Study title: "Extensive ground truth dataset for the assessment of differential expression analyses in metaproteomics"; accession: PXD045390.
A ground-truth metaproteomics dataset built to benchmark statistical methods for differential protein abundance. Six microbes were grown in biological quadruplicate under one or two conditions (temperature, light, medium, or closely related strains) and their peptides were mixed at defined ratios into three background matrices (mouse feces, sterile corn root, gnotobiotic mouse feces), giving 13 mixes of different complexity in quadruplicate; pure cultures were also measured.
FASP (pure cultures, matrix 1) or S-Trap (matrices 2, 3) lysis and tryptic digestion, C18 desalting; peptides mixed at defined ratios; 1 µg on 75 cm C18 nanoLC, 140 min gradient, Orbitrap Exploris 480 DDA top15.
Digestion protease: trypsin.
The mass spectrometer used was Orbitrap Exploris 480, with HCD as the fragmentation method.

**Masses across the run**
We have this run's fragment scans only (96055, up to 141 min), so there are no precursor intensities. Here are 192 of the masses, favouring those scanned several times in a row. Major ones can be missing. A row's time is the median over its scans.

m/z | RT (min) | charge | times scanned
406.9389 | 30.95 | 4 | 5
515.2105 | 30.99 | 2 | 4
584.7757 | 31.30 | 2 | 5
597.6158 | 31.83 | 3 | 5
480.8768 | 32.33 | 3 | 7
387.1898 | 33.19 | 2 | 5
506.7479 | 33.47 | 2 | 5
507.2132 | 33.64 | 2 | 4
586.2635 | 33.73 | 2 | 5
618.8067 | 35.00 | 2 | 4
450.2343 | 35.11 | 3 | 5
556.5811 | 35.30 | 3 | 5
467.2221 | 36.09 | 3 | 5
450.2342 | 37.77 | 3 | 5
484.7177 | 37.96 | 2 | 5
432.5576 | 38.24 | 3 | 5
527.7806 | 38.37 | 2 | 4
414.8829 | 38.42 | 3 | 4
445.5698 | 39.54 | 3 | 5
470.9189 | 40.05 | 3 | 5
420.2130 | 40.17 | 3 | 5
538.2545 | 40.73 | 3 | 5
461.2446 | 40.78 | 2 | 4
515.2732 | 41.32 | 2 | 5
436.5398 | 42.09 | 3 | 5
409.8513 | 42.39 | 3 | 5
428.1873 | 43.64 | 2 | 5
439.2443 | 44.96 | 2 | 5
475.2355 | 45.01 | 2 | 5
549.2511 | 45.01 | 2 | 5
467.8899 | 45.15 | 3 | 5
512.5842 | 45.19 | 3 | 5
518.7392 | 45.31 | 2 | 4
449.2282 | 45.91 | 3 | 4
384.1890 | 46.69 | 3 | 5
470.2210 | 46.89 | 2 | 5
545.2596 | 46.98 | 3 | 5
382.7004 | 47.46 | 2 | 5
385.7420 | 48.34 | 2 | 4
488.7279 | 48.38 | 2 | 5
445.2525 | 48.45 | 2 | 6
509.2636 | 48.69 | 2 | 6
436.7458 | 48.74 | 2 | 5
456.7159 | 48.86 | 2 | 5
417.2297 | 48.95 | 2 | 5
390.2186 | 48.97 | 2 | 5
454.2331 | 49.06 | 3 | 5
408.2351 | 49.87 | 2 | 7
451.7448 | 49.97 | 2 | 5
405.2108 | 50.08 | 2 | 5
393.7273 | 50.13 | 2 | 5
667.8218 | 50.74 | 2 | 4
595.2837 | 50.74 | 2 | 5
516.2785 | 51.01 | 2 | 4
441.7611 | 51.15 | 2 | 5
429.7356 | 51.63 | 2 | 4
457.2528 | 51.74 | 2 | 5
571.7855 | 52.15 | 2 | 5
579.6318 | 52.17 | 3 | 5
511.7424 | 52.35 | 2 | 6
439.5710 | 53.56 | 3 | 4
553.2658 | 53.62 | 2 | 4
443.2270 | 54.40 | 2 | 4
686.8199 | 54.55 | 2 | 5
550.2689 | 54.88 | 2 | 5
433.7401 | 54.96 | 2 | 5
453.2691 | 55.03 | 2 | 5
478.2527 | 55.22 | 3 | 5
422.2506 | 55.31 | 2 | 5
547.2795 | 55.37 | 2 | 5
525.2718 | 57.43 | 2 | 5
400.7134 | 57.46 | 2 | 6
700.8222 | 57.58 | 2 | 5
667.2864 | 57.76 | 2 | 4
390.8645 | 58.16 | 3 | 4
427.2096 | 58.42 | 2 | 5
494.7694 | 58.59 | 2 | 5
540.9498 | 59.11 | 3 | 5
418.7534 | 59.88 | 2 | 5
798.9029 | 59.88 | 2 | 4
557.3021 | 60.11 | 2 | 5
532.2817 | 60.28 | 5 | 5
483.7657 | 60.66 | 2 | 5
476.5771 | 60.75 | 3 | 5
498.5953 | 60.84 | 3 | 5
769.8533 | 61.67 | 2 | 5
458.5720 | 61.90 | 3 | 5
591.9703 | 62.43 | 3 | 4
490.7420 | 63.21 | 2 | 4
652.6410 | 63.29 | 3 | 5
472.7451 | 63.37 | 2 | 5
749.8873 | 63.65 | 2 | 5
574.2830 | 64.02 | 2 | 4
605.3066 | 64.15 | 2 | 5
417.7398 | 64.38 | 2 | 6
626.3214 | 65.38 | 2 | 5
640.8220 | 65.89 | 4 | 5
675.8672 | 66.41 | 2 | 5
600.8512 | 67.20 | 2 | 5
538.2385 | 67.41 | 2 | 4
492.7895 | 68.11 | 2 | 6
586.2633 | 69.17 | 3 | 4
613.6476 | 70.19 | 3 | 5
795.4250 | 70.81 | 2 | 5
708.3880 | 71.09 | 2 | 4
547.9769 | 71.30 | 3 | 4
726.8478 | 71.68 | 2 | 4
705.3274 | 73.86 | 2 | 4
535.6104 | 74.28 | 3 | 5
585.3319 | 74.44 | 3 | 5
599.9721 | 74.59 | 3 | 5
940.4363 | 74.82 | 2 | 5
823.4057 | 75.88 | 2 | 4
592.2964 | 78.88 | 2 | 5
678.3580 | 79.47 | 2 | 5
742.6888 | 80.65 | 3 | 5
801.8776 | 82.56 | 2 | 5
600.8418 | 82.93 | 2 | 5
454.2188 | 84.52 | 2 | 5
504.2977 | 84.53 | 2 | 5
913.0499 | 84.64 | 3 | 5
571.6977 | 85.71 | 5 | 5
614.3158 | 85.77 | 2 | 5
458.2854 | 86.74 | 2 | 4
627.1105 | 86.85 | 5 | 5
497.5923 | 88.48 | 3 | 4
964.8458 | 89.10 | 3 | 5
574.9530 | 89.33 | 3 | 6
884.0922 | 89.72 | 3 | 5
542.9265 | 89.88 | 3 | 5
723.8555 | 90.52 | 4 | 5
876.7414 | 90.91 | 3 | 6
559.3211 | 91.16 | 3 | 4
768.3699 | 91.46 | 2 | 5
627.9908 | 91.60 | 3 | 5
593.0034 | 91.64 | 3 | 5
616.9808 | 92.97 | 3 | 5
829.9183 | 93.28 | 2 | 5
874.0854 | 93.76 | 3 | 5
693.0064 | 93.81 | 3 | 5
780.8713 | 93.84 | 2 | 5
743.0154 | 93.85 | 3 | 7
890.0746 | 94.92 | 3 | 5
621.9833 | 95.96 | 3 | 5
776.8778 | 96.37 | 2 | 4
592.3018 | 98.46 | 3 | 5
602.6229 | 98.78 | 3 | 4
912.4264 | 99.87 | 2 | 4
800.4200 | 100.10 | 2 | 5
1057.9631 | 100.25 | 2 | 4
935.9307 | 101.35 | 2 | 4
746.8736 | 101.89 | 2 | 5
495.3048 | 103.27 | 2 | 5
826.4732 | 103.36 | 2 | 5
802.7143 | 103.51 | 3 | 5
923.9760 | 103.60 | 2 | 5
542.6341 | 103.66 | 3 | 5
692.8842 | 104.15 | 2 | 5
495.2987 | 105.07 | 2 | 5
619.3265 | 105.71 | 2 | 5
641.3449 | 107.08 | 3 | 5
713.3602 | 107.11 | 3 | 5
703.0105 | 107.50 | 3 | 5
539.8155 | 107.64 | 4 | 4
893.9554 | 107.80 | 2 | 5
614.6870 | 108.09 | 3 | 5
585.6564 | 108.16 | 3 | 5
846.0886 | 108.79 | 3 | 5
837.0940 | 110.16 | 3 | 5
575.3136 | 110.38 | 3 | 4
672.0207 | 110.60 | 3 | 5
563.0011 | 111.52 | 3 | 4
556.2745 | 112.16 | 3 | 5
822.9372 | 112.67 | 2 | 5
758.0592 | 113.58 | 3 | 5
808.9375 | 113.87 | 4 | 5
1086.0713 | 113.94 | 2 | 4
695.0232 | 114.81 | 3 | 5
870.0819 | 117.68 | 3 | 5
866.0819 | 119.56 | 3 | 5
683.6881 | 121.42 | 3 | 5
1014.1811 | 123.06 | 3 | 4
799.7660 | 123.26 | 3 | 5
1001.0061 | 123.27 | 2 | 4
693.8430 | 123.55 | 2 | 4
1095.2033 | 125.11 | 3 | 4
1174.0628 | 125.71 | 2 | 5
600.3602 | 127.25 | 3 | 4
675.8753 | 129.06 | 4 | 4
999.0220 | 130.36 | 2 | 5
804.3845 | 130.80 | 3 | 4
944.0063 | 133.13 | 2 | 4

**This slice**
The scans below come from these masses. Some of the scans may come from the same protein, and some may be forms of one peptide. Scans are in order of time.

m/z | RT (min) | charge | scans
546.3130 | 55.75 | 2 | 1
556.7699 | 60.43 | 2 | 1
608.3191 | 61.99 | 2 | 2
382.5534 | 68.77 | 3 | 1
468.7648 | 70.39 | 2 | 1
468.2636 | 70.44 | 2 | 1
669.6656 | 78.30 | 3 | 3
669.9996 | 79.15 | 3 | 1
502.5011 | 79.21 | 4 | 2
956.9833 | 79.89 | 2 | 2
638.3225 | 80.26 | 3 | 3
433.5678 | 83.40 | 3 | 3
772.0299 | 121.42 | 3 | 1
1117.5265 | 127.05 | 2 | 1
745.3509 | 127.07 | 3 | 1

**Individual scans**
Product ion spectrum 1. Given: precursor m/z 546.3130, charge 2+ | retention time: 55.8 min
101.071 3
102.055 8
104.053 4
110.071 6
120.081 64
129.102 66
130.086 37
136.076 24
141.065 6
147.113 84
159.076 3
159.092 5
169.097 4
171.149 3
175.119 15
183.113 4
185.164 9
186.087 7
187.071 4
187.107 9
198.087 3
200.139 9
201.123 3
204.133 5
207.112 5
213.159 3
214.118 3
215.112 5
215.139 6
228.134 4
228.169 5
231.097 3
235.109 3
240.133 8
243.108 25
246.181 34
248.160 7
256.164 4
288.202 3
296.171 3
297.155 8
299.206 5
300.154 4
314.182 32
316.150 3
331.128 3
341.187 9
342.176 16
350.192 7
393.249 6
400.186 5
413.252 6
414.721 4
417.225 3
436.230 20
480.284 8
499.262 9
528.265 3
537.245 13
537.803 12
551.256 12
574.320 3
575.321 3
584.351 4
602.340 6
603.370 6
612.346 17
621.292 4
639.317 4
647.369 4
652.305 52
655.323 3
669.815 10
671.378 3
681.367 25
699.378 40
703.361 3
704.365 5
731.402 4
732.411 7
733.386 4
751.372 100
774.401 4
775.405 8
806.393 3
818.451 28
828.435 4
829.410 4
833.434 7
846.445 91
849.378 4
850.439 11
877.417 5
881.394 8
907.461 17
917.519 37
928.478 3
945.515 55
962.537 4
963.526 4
Proposed sequence: RNEVISFVK
P(correct): 0.99
Protein: Methionine--tRNA ligase (metG, Q1MGG1, Rhizobium johnstonii)
Fragment annotation: b7 = 846.45; y1 = 147.11; y1-H2O = 129.10; immonium F = 120.08; b8 = 945.52; b6 = 699.38; y1-NH3 = 130.09; a8 = 917.52; y2 = 246.18; a7 = 818.45; b6-H2O = 681.37; b5 = 612.35; parent-NH3++ = 537.80; b6-H2O++ = 341.19; b4 = 499.26; VI-CO internal = 185.16; y4 = 480.28; immonium E = 102.06; b6++ = 350.19; y3 = 393.25; SF-CO internal = 207.11; y2-H2O = 228.17; IS-H2O internal = 183.11; b7-H2O++ = 414.72; a5 = 584.35; b7-H2O = 828.44; IS internal = 201.12; a6 = 671.38; VI internal = 213.16; SF internal = 235.11
Further peaks fit a co-eluting peptide: SDLAEAGLEGK (2+, m/z 545.28): y2 = 204.13; b3 = 316.15; y6 = 574.32; y7 = 703.36; y8 = 774.40

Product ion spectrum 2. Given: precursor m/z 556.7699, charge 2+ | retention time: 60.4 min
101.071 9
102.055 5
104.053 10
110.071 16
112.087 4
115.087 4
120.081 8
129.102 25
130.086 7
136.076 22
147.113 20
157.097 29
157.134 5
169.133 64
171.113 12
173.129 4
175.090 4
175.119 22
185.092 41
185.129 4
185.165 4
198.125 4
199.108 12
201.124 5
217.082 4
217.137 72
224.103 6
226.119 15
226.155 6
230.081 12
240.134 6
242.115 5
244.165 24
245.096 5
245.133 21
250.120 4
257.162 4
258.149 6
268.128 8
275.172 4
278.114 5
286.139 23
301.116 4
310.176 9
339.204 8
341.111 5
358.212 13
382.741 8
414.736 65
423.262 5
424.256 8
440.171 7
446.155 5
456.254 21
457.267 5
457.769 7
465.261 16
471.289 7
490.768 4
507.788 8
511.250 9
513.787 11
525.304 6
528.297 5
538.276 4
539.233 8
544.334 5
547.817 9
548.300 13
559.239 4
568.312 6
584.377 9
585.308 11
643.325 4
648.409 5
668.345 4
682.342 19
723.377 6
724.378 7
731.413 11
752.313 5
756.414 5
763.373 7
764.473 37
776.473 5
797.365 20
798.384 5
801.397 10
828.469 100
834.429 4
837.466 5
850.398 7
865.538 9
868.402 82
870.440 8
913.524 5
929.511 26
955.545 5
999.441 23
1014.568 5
Proposed sequence: LMADSGDIYK
P(correct): 0.99
Protein: Methionine--tRNA ligase (metG, Q1MGG1, Rhizobium johnstonii)
Fragment annotation: y8 = 868.40; a2 = 217.14; y1-H2O = 129.10; y9 = 999.44; immonium Y = 136.08; b2 = 245.13; y1 = 147.11; y7 = 797.37; y6 = 682.34; immonium M = 104.05; y2 = 310.18; y1-NH3 = 130.09; y8-H2O = 850.40; y3 = 423.26
Further peaks fit a co-eluting peptide: SPTPM[+15.9949]LINPK (2+, m/z 557.30): b2 = 185.09; y2 = 244.17; b3 = 286.14; y5 = 584.38; y6 = 731.41; y7 = 828.47; b8 = 870.44; y8 = 929.51

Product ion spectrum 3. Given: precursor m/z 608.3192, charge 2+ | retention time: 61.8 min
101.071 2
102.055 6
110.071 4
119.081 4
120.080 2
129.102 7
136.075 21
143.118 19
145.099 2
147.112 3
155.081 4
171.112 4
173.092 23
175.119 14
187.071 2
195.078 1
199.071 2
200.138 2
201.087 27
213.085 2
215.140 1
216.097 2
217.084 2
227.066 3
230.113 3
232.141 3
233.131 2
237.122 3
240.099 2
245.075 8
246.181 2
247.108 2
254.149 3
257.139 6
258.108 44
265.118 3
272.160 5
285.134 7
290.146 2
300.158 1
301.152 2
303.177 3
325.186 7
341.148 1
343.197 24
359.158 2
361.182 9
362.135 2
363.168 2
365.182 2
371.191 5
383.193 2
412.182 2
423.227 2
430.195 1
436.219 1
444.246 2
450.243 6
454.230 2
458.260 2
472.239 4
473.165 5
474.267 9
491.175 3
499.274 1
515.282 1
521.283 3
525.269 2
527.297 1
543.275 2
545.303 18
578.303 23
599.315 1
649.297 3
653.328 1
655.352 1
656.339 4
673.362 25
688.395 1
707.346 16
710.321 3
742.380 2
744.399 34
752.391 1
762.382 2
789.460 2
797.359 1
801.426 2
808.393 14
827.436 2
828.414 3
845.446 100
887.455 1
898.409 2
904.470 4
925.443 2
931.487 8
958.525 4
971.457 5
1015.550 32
Proposed sequence: AEGITAQALADR
P(correct): 0.99
Protein: Methionine--tRNA ligase (metG, Q1MGG1, Rhizobium johnstonii)
Fragment annotation: y8 = 845.45; b3 = 258.11; y7 = 744.40; y10 = 1015.55; b2 = 201.09; y6 = 673.36; a4 = 343.20; a2 = 173.09; GI-CO internal = 143.12; y5 = 545.30; y1 = 175.12; y3 = 361.18; y4 = 474.27; immonium E = 102.06; b4 = 371.19; GIT internal = 272.16; y9 = 958.53; GI internal = 171.11; y6-NH3 = 656.34; b5 = 472.24; a3 = 230.11; GIT-H2O internal = 254.15; y8-NH3 = 828.41; y2 = 290.15; b5-H2O = 454.23; EG internal = 187.07; b6 = 543.28; immonium Q = 101.07; y8++ = 423.23; b3-H2O = 240.10; b6-H2O = 525.27; TAQ internal = 301.15; y8-H2O = 827.44; a5 = 444.25; b7-H2O = 653.33; y10-H2O++ = 499.27; parent-H2O++ = 599.32; y6-H2O = 655.35; y5-H2O = 527.30; a6 = 515.28; IT internal = 215.14

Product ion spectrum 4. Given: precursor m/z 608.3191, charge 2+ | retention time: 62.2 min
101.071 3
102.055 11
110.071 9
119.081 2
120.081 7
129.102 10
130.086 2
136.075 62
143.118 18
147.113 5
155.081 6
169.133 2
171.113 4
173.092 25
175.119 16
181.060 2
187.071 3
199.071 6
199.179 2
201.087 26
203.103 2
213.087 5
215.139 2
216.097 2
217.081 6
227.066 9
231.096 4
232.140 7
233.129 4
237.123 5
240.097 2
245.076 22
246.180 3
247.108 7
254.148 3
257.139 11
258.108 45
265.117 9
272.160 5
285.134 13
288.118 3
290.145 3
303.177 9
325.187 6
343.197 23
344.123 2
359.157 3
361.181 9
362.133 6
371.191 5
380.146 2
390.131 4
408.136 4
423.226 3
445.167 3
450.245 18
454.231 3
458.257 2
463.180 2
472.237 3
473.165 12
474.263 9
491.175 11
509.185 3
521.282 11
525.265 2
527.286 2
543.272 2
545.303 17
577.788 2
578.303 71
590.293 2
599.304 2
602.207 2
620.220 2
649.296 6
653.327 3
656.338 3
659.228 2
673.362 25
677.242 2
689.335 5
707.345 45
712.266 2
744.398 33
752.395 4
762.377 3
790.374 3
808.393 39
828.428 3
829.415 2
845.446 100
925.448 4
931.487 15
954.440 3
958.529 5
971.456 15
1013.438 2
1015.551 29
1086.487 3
Same precursor as scan 3 and at about the same time. Recurring here: scan 3's y4, y5, y6, y7, y8, y8++, y9 and y10.
Proposed sequence: AEGITAQALADR
P(correct): 0.99
Protein: Methionine--tRNA ligase (metG, Q1MGG1, Rhizobium johnstonii)
Fragment annotation: y8 = 845.45; b3 = 258.11; y7 = 744.40; y10 = 1015.55; b2 = 201.09; y6 = 673.36; a2 = 173.09; a4 = 343.20; y5 = 545.30; y1 = 175.12; immonium E = 102.06; y4 = 474.26; y3 = 361.18; GIT internal = 272.16; b4 = 371.19; y9 = 958.53; immonium Q = 101.07; y8++ = 423.23; b5-H2O = 454.23; y2 = 290.15; GIT-H2O internal = 254.15; b5 = 472.24; b7-H2O = 653.33; y6-NH3 = 656.34; b6 = 543.27; b6-H2O = 525.27; b3-H2O = 240.10
Further peaks fit a co-eluting peptide: EDYTEGAFAGR (2+, m/z 608.27): y2 = 232.14; b2 = 245.08; y3 = 303.18; y4 = 450.25; b4 = 509.19; y5 = 521.28; y6 = 578.30; y7 = 707.35; y8 = 808.39; y9 = 971.46; y10 = 1086.49

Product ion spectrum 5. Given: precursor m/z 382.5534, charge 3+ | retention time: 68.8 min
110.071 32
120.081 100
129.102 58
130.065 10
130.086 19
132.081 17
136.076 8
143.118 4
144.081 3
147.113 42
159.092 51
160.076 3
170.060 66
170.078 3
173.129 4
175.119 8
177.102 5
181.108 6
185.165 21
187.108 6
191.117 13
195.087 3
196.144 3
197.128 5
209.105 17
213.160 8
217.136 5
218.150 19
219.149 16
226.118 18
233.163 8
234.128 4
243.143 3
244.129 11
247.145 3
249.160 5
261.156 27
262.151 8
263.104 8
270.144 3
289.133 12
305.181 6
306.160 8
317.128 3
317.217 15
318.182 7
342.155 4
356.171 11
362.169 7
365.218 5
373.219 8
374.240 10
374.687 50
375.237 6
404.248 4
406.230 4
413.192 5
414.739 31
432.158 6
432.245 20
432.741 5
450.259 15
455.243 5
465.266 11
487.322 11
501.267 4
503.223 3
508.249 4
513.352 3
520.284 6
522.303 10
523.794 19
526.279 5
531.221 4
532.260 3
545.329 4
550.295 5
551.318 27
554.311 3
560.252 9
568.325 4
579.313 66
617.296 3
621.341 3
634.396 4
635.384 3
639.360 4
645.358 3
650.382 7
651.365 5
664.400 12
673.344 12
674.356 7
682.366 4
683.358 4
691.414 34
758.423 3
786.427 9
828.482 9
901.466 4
Proposed sequence: VFAHGFLLNK
P(correct): 0.99
Protein: Methionine--tRNA ligase (metG, Q1MGG1, Rhizobium johnstonii)
Fragment annotation: immonium F = 120.08; y1-H2O = 129.10; y1 = 147.11; y6 = 691.41; immonium H = 110.07; y7++ = 414.74; y2 = 261.16; y1-NH3 = 130.09; y9++ = 523.79; a2 = 219.15; y8++ = 450.26; FAH internal = 356.17; y2-NH3 = 244.13; y4 = 487.32; y3 = 374.24; y7 = 828.48; b3 = 318.18; FAHG internal = 413.19; b4 = 455.24; y5 = 634.40; HGF internal = 342.16; y7-NH3++ = 406.23; b2 = 247.15

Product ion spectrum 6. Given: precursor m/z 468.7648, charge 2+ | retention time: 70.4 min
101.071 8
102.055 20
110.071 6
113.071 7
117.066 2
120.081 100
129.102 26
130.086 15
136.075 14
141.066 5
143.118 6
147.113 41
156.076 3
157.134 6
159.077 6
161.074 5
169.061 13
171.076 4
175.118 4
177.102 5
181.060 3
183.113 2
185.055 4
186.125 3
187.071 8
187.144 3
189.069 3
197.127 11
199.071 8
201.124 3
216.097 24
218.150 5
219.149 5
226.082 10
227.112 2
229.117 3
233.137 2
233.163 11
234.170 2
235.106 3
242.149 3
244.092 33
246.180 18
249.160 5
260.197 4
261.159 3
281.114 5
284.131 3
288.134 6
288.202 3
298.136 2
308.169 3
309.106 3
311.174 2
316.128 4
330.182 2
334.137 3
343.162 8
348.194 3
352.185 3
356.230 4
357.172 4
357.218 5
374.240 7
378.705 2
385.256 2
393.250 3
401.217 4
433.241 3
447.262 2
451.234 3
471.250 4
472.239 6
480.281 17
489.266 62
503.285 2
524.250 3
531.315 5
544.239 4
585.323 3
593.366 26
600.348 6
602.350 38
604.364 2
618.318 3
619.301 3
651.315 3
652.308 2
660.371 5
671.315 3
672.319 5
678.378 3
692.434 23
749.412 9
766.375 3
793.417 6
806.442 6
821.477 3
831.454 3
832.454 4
Proposed sequence: NEVISFVK selected as M+1
P(correct): 0.99
Protein: Methionine--tRNA ligase (metG, Q1MGG1, Rhizobium johnstonii)
Fragment annotation: immonium F = 120.08; y1 = 147.11; b2 = 244.09; y1-H2O = 129.10; y5 = 593.37; a2 = 216.10; y6 = 692.43; immonium E = 102.06; y2 = 246.18; y4 = 480.28; y1-NH3 = 130.09; b2-H2O = 226.08; b3 = 343.16; ISF internal = 348.19; y7 = 821.48; y3 = 393.25; ISF-H2O internal = 330.18; VISF internal = 447.26

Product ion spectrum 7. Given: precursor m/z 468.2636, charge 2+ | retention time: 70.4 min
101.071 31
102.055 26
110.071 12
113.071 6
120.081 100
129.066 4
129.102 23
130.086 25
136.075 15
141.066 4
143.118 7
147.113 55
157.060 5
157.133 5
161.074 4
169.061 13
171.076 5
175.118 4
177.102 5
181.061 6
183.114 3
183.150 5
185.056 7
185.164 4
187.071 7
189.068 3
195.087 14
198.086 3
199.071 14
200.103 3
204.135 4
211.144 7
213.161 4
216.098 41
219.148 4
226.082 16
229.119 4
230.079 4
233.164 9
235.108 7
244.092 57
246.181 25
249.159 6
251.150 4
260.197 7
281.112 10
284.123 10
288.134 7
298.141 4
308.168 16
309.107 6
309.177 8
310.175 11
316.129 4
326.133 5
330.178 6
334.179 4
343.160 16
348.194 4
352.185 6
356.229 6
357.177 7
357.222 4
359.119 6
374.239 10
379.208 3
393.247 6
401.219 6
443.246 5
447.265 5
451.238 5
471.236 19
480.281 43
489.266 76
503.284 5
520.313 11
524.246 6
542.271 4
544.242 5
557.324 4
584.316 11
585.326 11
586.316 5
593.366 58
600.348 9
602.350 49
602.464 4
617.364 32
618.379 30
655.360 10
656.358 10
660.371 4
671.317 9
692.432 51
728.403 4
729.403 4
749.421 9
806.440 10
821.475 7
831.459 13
Against scan 1, this peptide measures about 156.10 Da lighter. Shared peaks include that scan's y1, y2, y3 and y4. Shifted by that mass: that scan's b4 to 343.16 (b3 here).
Proposed sequence: NEVISFVK
P(correct): 0.99
Protein: Methionine--tRNA ligase (metG, Q1MGG1, Rhizobium johnstonii)
Fragment annotation: immonium F = 120.08; y5 = 593.37; b2 = 244.09; y1 = 147.11; y6 = 692.43; y4 = 480.28; a2 = 216.10; immonium E = 102.06; y2 = 246.18; y1-NH3 = 130.09; y1-H2O = 129.10; b3 = 343.16; b2-H2O = 226.08; y7 = 821.48; y3 = 393.25; ISF-H2O internal = 330.18; b3-NH3 = 326.13; ISF internal = 348.19
Further peaks fit a co-eluting peptide: GHLYIAQPPLYK (3+, m/z 467.26): b2 = 195.09; y2 = 310.18; b4 = 471.24; y4 = 520.31; b5 = 584.32; y5 = 617.36

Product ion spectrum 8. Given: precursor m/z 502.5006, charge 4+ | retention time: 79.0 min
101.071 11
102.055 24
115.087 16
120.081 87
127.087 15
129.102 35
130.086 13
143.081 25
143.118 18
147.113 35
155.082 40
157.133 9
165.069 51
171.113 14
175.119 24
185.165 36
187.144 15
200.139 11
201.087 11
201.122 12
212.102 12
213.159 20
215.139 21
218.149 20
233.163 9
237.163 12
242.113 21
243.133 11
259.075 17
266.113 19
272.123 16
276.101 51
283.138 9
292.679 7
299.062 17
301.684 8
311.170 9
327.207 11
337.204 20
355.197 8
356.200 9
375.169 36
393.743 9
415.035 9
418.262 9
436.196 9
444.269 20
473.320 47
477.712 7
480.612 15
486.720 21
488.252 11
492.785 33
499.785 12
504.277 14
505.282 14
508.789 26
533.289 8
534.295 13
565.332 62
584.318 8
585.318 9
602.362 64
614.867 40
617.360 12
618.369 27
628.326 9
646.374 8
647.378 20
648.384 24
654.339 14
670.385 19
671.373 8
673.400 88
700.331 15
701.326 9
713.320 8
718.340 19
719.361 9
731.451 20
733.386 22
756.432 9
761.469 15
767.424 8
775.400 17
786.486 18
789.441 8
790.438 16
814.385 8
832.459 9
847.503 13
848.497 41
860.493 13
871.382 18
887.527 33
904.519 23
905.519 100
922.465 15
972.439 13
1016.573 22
Proposed sequence: LDGKDVFFLTGTDEHGQK
P(correct): 0.90
Protein: Methionine--tRNA ligase (metG, Q1MGG1, Rhizobium johnstonii)
Fragment annotation: immonium F = 120.08; y1-H2O = 129.10; y1 = 147.11; immonium E = 102.06; y9++ = 486.72; y8 = 871.38; b7 = 775.40; y7+++ = 272.12; b8 = 922.47; y1-NH3 = 130.09; y9 = 972.44; a2 = 201.12; immonium Q = 101.07; y8++ = 436.20; b6 = 628.33; y6 = 713.32; y7 = 814.39; y9-H2O++ = 477.71
Further peaks fit a co-eluting peptide: M[+15.9949]QVIETLAEGLKR (3+, m/z 501.94): y1 = 175.12; b2 = 276.10; b3 = 375.17; y4 = 473.32; b4 = 488.25; y5 = 602.36; y6 = 673.40; b6 = 718.34; y7 = 786.49; y8 = 887.53; y9 = 1016.57

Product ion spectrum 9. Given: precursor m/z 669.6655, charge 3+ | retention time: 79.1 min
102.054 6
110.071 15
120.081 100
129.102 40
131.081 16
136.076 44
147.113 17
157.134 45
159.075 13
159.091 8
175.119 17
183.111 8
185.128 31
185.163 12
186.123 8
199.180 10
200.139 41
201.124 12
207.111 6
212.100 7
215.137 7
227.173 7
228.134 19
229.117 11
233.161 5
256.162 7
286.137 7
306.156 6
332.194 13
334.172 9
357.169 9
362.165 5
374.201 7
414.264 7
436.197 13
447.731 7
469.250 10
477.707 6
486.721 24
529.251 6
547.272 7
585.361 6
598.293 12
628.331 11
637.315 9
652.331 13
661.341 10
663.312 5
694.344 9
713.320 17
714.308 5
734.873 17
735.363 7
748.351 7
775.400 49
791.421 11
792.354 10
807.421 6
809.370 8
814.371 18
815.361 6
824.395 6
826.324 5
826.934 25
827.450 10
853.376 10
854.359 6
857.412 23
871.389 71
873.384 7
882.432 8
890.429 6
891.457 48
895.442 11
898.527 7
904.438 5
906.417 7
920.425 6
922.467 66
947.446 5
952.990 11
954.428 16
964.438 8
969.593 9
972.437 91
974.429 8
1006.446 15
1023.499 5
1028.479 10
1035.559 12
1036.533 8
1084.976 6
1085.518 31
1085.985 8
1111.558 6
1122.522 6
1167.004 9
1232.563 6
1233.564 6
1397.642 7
Same neutral mass as scan 8, at another charge and at about the same time. Shared peaks include scan 8's b8, y1, y6, y7, y8, y8++, y9 and y9++.
Proposed sequence: LDGKDVFFLTGTDEHGQK
P(correct): 0.99
Protein: Methionine--tRNA ligase (metG, Q1MGG1, Rhizobium johnstonii)
Fragment annotation: immonium F = 120.08; y9 = 972.44; y8 = 871.39; b8 = 922.47; b7 = 775.40; y1-H2O = 129.10; y10 = 1085.52; y9++ = 486.72; y7 = 814.37; y1 = 147.11; y6 = 713.32; TG-CO internal = 131.08; y9-H2O = 954.43; immonium H = 110.07; TG internal = 159.08; y8++ = 436.20; y3 = 332.19; a2 = 201.12; b9 = 1035.56; y5 = 598.29; b2 = 229.12; b6 = 628.33; y4 = 469.25; y8-H2O = 853.38; y6++ = 357.17; GK internal = 186.12; LT internal = 215.14; b3 = 286.14; b5 = 529.25; b6-NH3++ = 306.16; y8-NH3 = 854.36; immonium E = 102.05; y17++ = 947.45

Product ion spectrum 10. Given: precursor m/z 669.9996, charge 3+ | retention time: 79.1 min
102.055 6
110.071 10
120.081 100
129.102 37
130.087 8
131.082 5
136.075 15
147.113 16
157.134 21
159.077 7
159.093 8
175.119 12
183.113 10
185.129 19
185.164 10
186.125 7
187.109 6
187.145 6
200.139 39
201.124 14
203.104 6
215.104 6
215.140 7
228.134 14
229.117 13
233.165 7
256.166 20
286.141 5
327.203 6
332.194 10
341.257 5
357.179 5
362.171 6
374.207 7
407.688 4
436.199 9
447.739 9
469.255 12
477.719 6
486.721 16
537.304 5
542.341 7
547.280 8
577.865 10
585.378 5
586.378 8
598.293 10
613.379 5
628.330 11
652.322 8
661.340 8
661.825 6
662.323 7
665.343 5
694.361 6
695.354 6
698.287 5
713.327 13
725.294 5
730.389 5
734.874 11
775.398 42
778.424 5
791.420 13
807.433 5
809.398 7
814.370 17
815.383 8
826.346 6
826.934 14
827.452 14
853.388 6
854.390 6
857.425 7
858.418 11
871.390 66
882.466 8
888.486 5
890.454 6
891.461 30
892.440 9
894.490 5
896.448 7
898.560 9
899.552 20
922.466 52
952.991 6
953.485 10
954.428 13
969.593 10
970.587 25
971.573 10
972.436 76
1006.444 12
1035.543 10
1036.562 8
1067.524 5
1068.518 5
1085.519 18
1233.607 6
Proposed sequence: LDGKDVFFLTGTDEHGQK selected as M+1
P(correct): 0.99
Protein: Methionine--tRNA ligase (metG, Q1MGG1, Rhizobium johnstonii)
Fragment annotation: immonium F = 120.08; y9 = 972.44; y8 = 871.39; b8 = 922.47; b7 = 775.40; y1-H2O = 129.10; y10 = 1085.52; y7 = 814.37; y1 = 147.11; y9++ = 486.72; a2 = 201.12; y6 = 713.33; b2 = 229.12; y9-H2O = 954.43; y4 = 469.26; b6 = 628.33; y3 = 332.19; b9 = 1035.54; immonium H = 110.07; y5 = 598.29; y8++ = 436.20; y1-NH3 = 130.09; TG internal = 159.08; LT internal = 215.14; GK internal = 186.13; DV-CO internal = 187.11; y8-H2O M+1 = 854.39; DV internal = 215.10; immonium E = 102.06; DVF internal = 362.17; y8-H2O = 853.39; y9-H2O++ = 477.72; LT-CO internal = 187.15; b3 = 286.14; TG-CO internal = 131.08; y10-H2O M+1 = 1068.52; y10-H2O = 1067.52; y7++ = 407.69

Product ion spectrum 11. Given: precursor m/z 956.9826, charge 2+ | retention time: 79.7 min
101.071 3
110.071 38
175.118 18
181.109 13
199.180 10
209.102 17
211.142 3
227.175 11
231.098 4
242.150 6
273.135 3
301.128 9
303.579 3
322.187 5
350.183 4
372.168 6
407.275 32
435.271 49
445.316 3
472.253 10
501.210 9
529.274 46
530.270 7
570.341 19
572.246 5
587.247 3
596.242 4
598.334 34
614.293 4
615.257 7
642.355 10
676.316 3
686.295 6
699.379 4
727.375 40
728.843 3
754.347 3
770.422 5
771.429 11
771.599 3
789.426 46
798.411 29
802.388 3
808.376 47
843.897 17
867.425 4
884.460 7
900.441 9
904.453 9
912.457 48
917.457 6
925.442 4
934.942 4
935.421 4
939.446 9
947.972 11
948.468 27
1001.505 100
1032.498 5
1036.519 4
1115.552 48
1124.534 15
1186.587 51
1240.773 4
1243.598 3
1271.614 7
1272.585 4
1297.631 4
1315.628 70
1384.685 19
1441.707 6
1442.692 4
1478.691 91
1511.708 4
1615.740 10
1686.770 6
Proposed sequence: LLAHYEANPDFIGPAER
P(correct): 0.99
Protein: Methionine--tRNA ligase (metG, Q1MGG1, Rhizobium johnstonii)
Fragment annotation: y9 = 1001.51; y13 = 1478.69; y12 = 1315.63; y11 = 1186.59; b4 = 435.27; b8 = 912.46; y10 = 1115.55; y14++ = 808.38; y7 = 789.43; y5 = 529.27; b6 = 727.38; immonium H = 110.07; b5 = 598.33; a4 = 407.28; b7 = 798.41; parent-NH3++ = 948.47; b12 = 1384.69; a5 = 570.34; y1 = 175.12; y15++ = 843.90; AH internal = 209.10; b10 = 1124.53; AH-CO internal = 181.11; b2 = 227.18; parent-H2O++ = 947.97; a2 = 199.18; y4 = 472.25; y14 = 1615.74; y6 = 642.36; y8 = 904.45; y16++ = 900.44; HY internal = 301.13; AHYE internal = 501.21; b11 = 1271.61; a8 = 884.46; y15 = 1686.77; AHY internal = 372.17; b13 = 1441.71; LAH internal = 322.19; a7 = 770.42; y12-H2O = 1297.63; a6 = 699.38; HY-CO internal = 273.14

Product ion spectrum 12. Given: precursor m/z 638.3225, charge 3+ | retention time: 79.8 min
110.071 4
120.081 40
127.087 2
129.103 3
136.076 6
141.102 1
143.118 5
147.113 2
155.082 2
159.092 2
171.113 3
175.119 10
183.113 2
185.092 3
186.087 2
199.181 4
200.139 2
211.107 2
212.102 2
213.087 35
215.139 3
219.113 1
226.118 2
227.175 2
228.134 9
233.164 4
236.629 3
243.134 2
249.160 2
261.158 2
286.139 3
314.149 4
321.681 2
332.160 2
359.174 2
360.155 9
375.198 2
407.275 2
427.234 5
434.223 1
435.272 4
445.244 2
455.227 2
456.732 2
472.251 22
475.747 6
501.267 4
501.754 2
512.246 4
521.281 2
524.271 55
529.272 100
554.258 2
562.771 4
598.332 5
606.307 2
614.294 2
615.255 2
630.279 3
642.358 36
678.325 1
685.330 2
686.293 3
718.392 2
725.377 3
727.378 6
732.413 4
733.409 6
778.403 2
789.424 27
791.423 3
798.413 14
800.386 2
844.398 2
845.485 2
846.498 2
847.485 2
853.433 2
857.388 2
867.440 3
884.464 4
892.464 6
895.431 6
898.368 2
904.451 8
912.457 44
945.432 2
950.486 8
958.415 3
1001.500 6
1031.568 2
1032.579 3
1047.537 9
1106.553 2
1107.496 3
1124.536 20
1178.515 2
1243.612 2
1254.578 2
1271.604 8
Same neutral mass as scan 11, in a different charge state and at about the same time. The peaks in common include scan 11's b11, y1, y4, y5, y6, y7, y8 and y9.
Proposed sequence: LLAHYEANPDFIGPAER
P(correct): 0.99
Protein: Methionine--tRNA ligase (metG, Q1MGG1, Rhizobium johnstonii)
Fragment annotation: y5 = 529.27; b8 = 912.46; immonium F = 120.08; y6 = 642.36; PD internal = 213.09; y7 = 789.42; y4 = 472.25; b10 = 1124.54; b7 = 798.41; y1 = 175.12; PDF internal = 360.16; b11 = 1271.60; y8 = 904.45; b8-NH3 = 895.43; b6 = 727.38; y9 = 1001.50; immonium Y = 136.08; b5 = 598.33; y5-NH3 = 512.25; a2 = 199.18; a8 = 884.46; b4 = 435.27; immonium H = 110.07; b10++ = 562.77; FI-CO internal = 233.16; y4++ = 236.63; PD-CO internal = 185.09; b8++ = 456.73; b2 = 227.18; AN internal = 186.09; FI internal = 261.16; b10-NH3++ = 554.26; b11-NH3 = 1254.58; GPA internal = 226.12; a4 = 407.28; y3 = 375.20; y6++ = 321.68; a11 = 1243.61; NP internal = 212.10; GP internal = 155.08; GP-CO internal = 127.09; y4-NH3 = 455.23
Further peaks fit a co-eluting peptide: GLDVTITDVSEK (2+, m/z 638.84): y1 = 147.11; b2 = 171.11; b3 = 286.14; y6 = 678.33; y8 = 892.46; y10 = 1106.55

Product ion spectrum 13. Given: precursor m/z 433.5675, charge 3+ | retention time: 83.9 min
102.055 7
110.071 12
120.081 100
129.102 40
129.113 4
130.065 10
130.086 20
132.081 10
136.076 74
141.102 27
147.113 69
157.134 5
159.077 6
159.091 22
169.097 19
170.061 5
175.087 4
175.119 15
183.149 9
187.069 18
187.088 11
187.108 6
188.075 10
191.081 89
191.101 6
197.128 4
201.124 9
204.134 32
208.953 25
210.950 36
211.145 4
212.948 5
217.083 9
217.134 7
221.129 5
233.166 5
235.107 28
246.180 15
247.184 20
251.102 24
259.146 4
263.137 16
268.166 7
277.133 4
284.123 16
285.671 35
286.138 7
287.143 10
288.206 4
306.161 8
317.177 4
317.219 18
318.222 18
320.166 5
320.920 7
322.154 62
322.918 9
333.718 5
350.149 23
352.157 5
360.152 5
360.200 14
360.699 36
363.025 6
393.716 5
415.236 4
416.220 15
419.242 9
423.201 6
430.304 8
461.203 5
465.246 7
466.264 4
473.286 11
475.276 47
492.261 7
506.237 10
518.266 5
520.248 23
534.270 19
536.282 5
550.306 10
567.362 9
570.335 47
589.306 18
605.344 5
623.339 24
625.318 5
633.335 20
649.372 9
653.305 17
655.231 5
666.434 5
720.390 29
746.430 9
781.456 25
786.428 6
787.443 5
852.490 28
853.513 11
Proposed sequence: YWPADVHIIGK
P(correct): 0.99
Protein: Methionine--tRNA ligase (metG, Q1MGG1, Rhizobium johnstonii)
Fragment annotation: immonium Y = 136.08; y1 = 147.11; a2 = 322.15; y9++ = 475.28; y1-H2O = 129.10; y2 = 204.13; y8 = 852.49; y7 = 781.46; b2 = 350.15; PADVH internal = 520.25; immonium W = 159.09; PADVHI internal = 633.34; y1-NH3 = 130.09; y3 = 317.22; PAD internal = 284.12; immonium H = 110.07; y5 = 567.36; y4 = 430.30; ADV internal = 286.14; DVHI internal = 465.25; ADVH internal = 423.20; y2-NH3 = 187.11; y6 = 666.43; y6++ = 333.72

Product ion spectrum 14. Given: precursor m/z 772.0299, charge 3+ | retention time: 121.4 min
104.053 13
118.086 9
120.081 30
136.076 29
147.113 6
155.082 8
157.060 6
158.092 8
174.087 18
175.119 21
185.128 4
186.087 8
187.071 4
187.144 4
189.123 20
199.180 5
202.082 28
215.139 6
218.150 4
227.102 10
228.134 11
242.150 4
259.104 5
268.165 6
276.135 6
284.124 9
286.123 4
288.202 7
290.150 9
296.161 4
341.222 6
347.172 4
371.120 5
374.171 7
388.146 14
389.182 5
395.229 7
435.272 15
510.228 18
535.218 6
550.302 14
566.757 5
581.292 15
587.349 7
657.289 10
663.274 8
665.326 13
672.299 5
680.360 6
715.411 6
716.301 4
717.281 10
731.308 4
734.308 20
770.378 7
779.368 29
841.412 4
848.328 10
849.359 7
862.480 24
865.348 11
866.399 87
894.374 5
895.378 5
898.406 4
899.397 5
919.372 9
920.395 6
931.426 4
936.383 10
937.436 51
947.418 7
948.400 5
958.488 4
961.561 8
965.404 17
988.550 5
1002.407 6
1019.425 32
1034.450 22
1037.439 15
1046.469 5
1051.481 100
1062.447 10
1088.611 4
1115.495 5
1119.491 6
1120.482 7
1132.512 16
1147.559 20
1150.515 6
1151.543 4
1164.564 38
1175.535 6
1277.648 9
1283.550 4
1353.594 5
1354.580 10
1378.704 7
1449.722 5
Proposed sequence: NSGEFQAMATLLNASNDDFIR
P(correct): 0.99
Protein: Methionine--tRNA ligase (metG, Q1MGG1, Rhizobium johnstonii)
Fragment annotation: y9 = 1051.48; y7 = 866.40; y8 = 937.44; y10 = 1164.56; b10-H2O = 1019.43; immonium F = 120.08; y6 = 779.37; b2 = 202.08; y9-NH3 = 1034.45; y1 = 175.12; b7 = 734.31; a2 = 174.09; b11-H2O = 1132.51; b10 = 1037.44; y3 = 435.27; y4 = 550.30; b4 = 388.15; immonium M = 104.05; y5 = 665.33; LN internal = 228.13; b8 = 865.35; b7-NH3 = 717.28; b8-NH3 = 848.33; b9 = 936.38; b9-NH3 = 919.37; y11 = 1277.65; b6 = 663.27; NA internal = 186.09; y1-NH3 = 158.09; y2 = 288.20; y12 = 1378.70; b11 = 1150.52; FQ internal = 276.14; TL internal = 215.14; b5 = 535.22; y13 = 1449.72; b3 = 259.10; b4-NH3 = 371.12; b7-H2O = 716.30; TL-CO internal = 187.14; FQA internal = 347.17; GE internal = 187.07

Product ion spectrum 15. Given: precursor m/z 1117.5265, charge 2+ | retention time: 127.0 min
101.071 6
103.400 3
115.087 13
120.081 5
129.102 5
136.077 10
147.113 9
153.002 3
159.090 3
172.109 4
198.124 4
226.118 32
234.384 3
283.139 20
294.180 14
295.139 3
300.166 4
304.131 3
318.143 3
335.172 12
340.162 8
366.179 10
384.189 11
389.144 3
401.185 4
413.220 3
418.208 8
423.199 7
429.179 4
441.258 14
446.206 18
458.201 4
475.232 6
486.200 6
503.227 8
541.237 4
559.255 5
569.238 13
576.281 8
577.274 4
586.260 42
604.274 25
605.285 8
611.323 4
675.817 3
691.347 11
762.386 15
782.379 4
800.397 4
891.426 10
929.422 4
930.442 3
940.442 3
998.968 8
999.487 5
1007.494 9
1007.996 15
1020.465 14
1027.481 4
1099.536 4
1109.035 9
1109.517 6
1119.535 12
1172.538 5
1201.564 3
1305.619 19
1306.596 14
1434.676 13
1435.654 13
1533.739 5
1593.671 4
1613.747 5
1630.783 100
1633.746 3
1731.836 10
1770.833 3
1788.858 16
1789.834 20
Proposed sequence: YGPQGTPVEWVEEASYFFK
P(correct): 0.99
Protein: Methionine--tRNA ligase (metG, Q1MGG1, Rhizobium johnstonii)
Fragment annotation: y13 = 1630.78; b6-H2O = 586.26; PQ internal = 226.12; b6 = 604.27; GPQ internal = 283.14; y10 = 1305.62; b4 = 446.21; y15 = 1788.86; y17++ M+1 = 1008.00; y6 = 762.39; y2 = 294.18; y3 = 441.26; y8 = 1020.47; y11 = 1434.68; y9 = 1119.54; y5 = 691.35; PQGT internal = 384.19; y7 = 891.43; immonium Y = 136.08; y14 = 1731.84; y17++ = 1007.49; y1 = 147.11; y17-NH3++ = 998.97; b5 = 503.23; a6 = 576.28; GPQG internal = 340.16; a4 = 418.21; immonium Q = 101.07; b5-NH3 = 486.20; a5 = 475.23; y12 = 1533.74; immonium F = 120.08; y1-H2O = 129.10; y13-NH3 = 1613.75; b4-NH3 = 429.18; b8-H2O = 782.38; PVEWV internal = 611.32; y18-NH3++ = 1027.48; b8 = 800.40; PQ-CO internal = 198.12; y15-H2O = 1770.83; immonium W = 159.09; b3 = 318.14

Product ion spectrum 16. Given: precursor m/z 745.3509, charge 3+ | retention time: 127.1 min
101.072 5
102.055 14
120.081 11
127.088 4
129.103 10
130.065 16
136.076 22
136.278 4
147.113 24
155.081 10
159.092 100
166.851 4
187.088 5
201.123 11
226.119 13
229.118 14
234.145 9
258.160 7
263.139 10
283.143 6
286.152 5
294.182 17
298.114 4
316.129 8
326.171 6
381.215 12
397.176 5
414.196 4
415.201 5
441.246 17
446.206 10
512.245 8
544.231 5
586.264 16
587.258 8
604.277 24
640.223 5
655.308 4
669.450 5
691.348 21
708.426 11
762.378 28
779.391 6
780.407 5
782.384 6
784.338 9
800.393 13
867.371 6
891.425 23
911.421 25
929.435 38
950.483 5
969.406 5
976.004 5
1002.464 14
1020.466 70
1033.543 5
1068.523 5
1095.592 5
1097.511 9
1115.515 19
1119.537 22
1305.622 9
The same neutral mass as scan 15, in a different charge state and at about the same time. The peaks in common include that scan's y2, y3, y5, y6, y7, y8, y9 and y10.
Proposed sequence: YGPQGTPVEWVEEASYFFK
P(correct): 0.99
Protein: Methionine--tRNA ligase (metG, Q1MGG1, Rhizobium johnstonii)
Fragment annotation: immonium W = 159.09; y8 = 1020.47; b9 = 929.44; y6 = 762.38; b9-H2O = 911.42; b6 = 604.28; y1 = 147.11; y7 = 891.43; y9 = 1119.54; immonium Y = 136.08; y5 = 691.35; b10 = 1115.52; y3 = 441.25; y2 = 294.18; b6-H2O = 586.26; VE internal = 229.12; y8-H2O = 1002.46; immonium E = 102.06; PQ internal = 226.12; b8 = 800.39; immonium F = 120.08; VE-CO internal = 201.12; y1-H2O = 129.10; b4 = 446.21; GP internal = 155.08; y10 = 1305.62; b10-H2O = 1097.51; EW internal = 316.13; b8-H2O = 782.38; PVE internal = 326.17; immonium Q = 101.07; VEW internal = 415.20; GP-CO internal = 127.09

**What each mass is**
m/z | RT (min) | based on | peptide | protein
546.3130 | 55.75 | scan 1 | RNEVISFVK | metG
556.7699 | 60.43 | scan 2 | LMADSGDIYK | metG
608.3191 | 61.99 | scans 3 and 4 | AEGITAQALADR | metG
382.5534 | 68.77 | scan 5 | VFAHGFLLNK | metG
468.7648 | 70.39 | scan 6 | NEVISFVK selected as M+1 | metG
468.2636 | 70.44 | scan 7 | NEVISFVK | metG
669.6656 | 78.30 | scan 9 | LDGKDVFFLTGTDEHGQK | metG
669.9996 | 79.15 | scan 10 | LDGKDVFFLTGTDEHGQK selected as M+1 | metG
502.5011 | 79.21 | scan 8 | LDGKDVFFLTGTDEHGQK | metG
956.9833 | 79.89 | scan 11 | LLAHYEANPDFIGPAER | metG
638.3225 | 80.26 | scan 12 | LLAHYEANPDFIGPAER | metG
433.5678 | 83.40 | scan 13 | YWPADVHIIGK | metG
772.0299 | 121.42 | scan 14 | NSGEFQAMATLLNASNDDFIR | metG
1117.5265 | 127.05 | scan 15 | YGPQGTPVEWVEEASYFFK | metG
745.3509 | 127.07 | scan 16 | YGPQGTPVEWVEEASYFFK | metG

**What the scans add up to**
- Scans 1, 2, 3, 4, 5, 6, 7, 8, 9, 10, 11, 12, 13, 14, 15 and 16: 10 peptides of Methionine--tRNA ligase (metG, Q1MGG1, Rhizobium johnstonii). These scans cover residues 40-57, 64-96, 112-121, 150-168, 176-201, 255-265 and 290-299 of its 516 residues.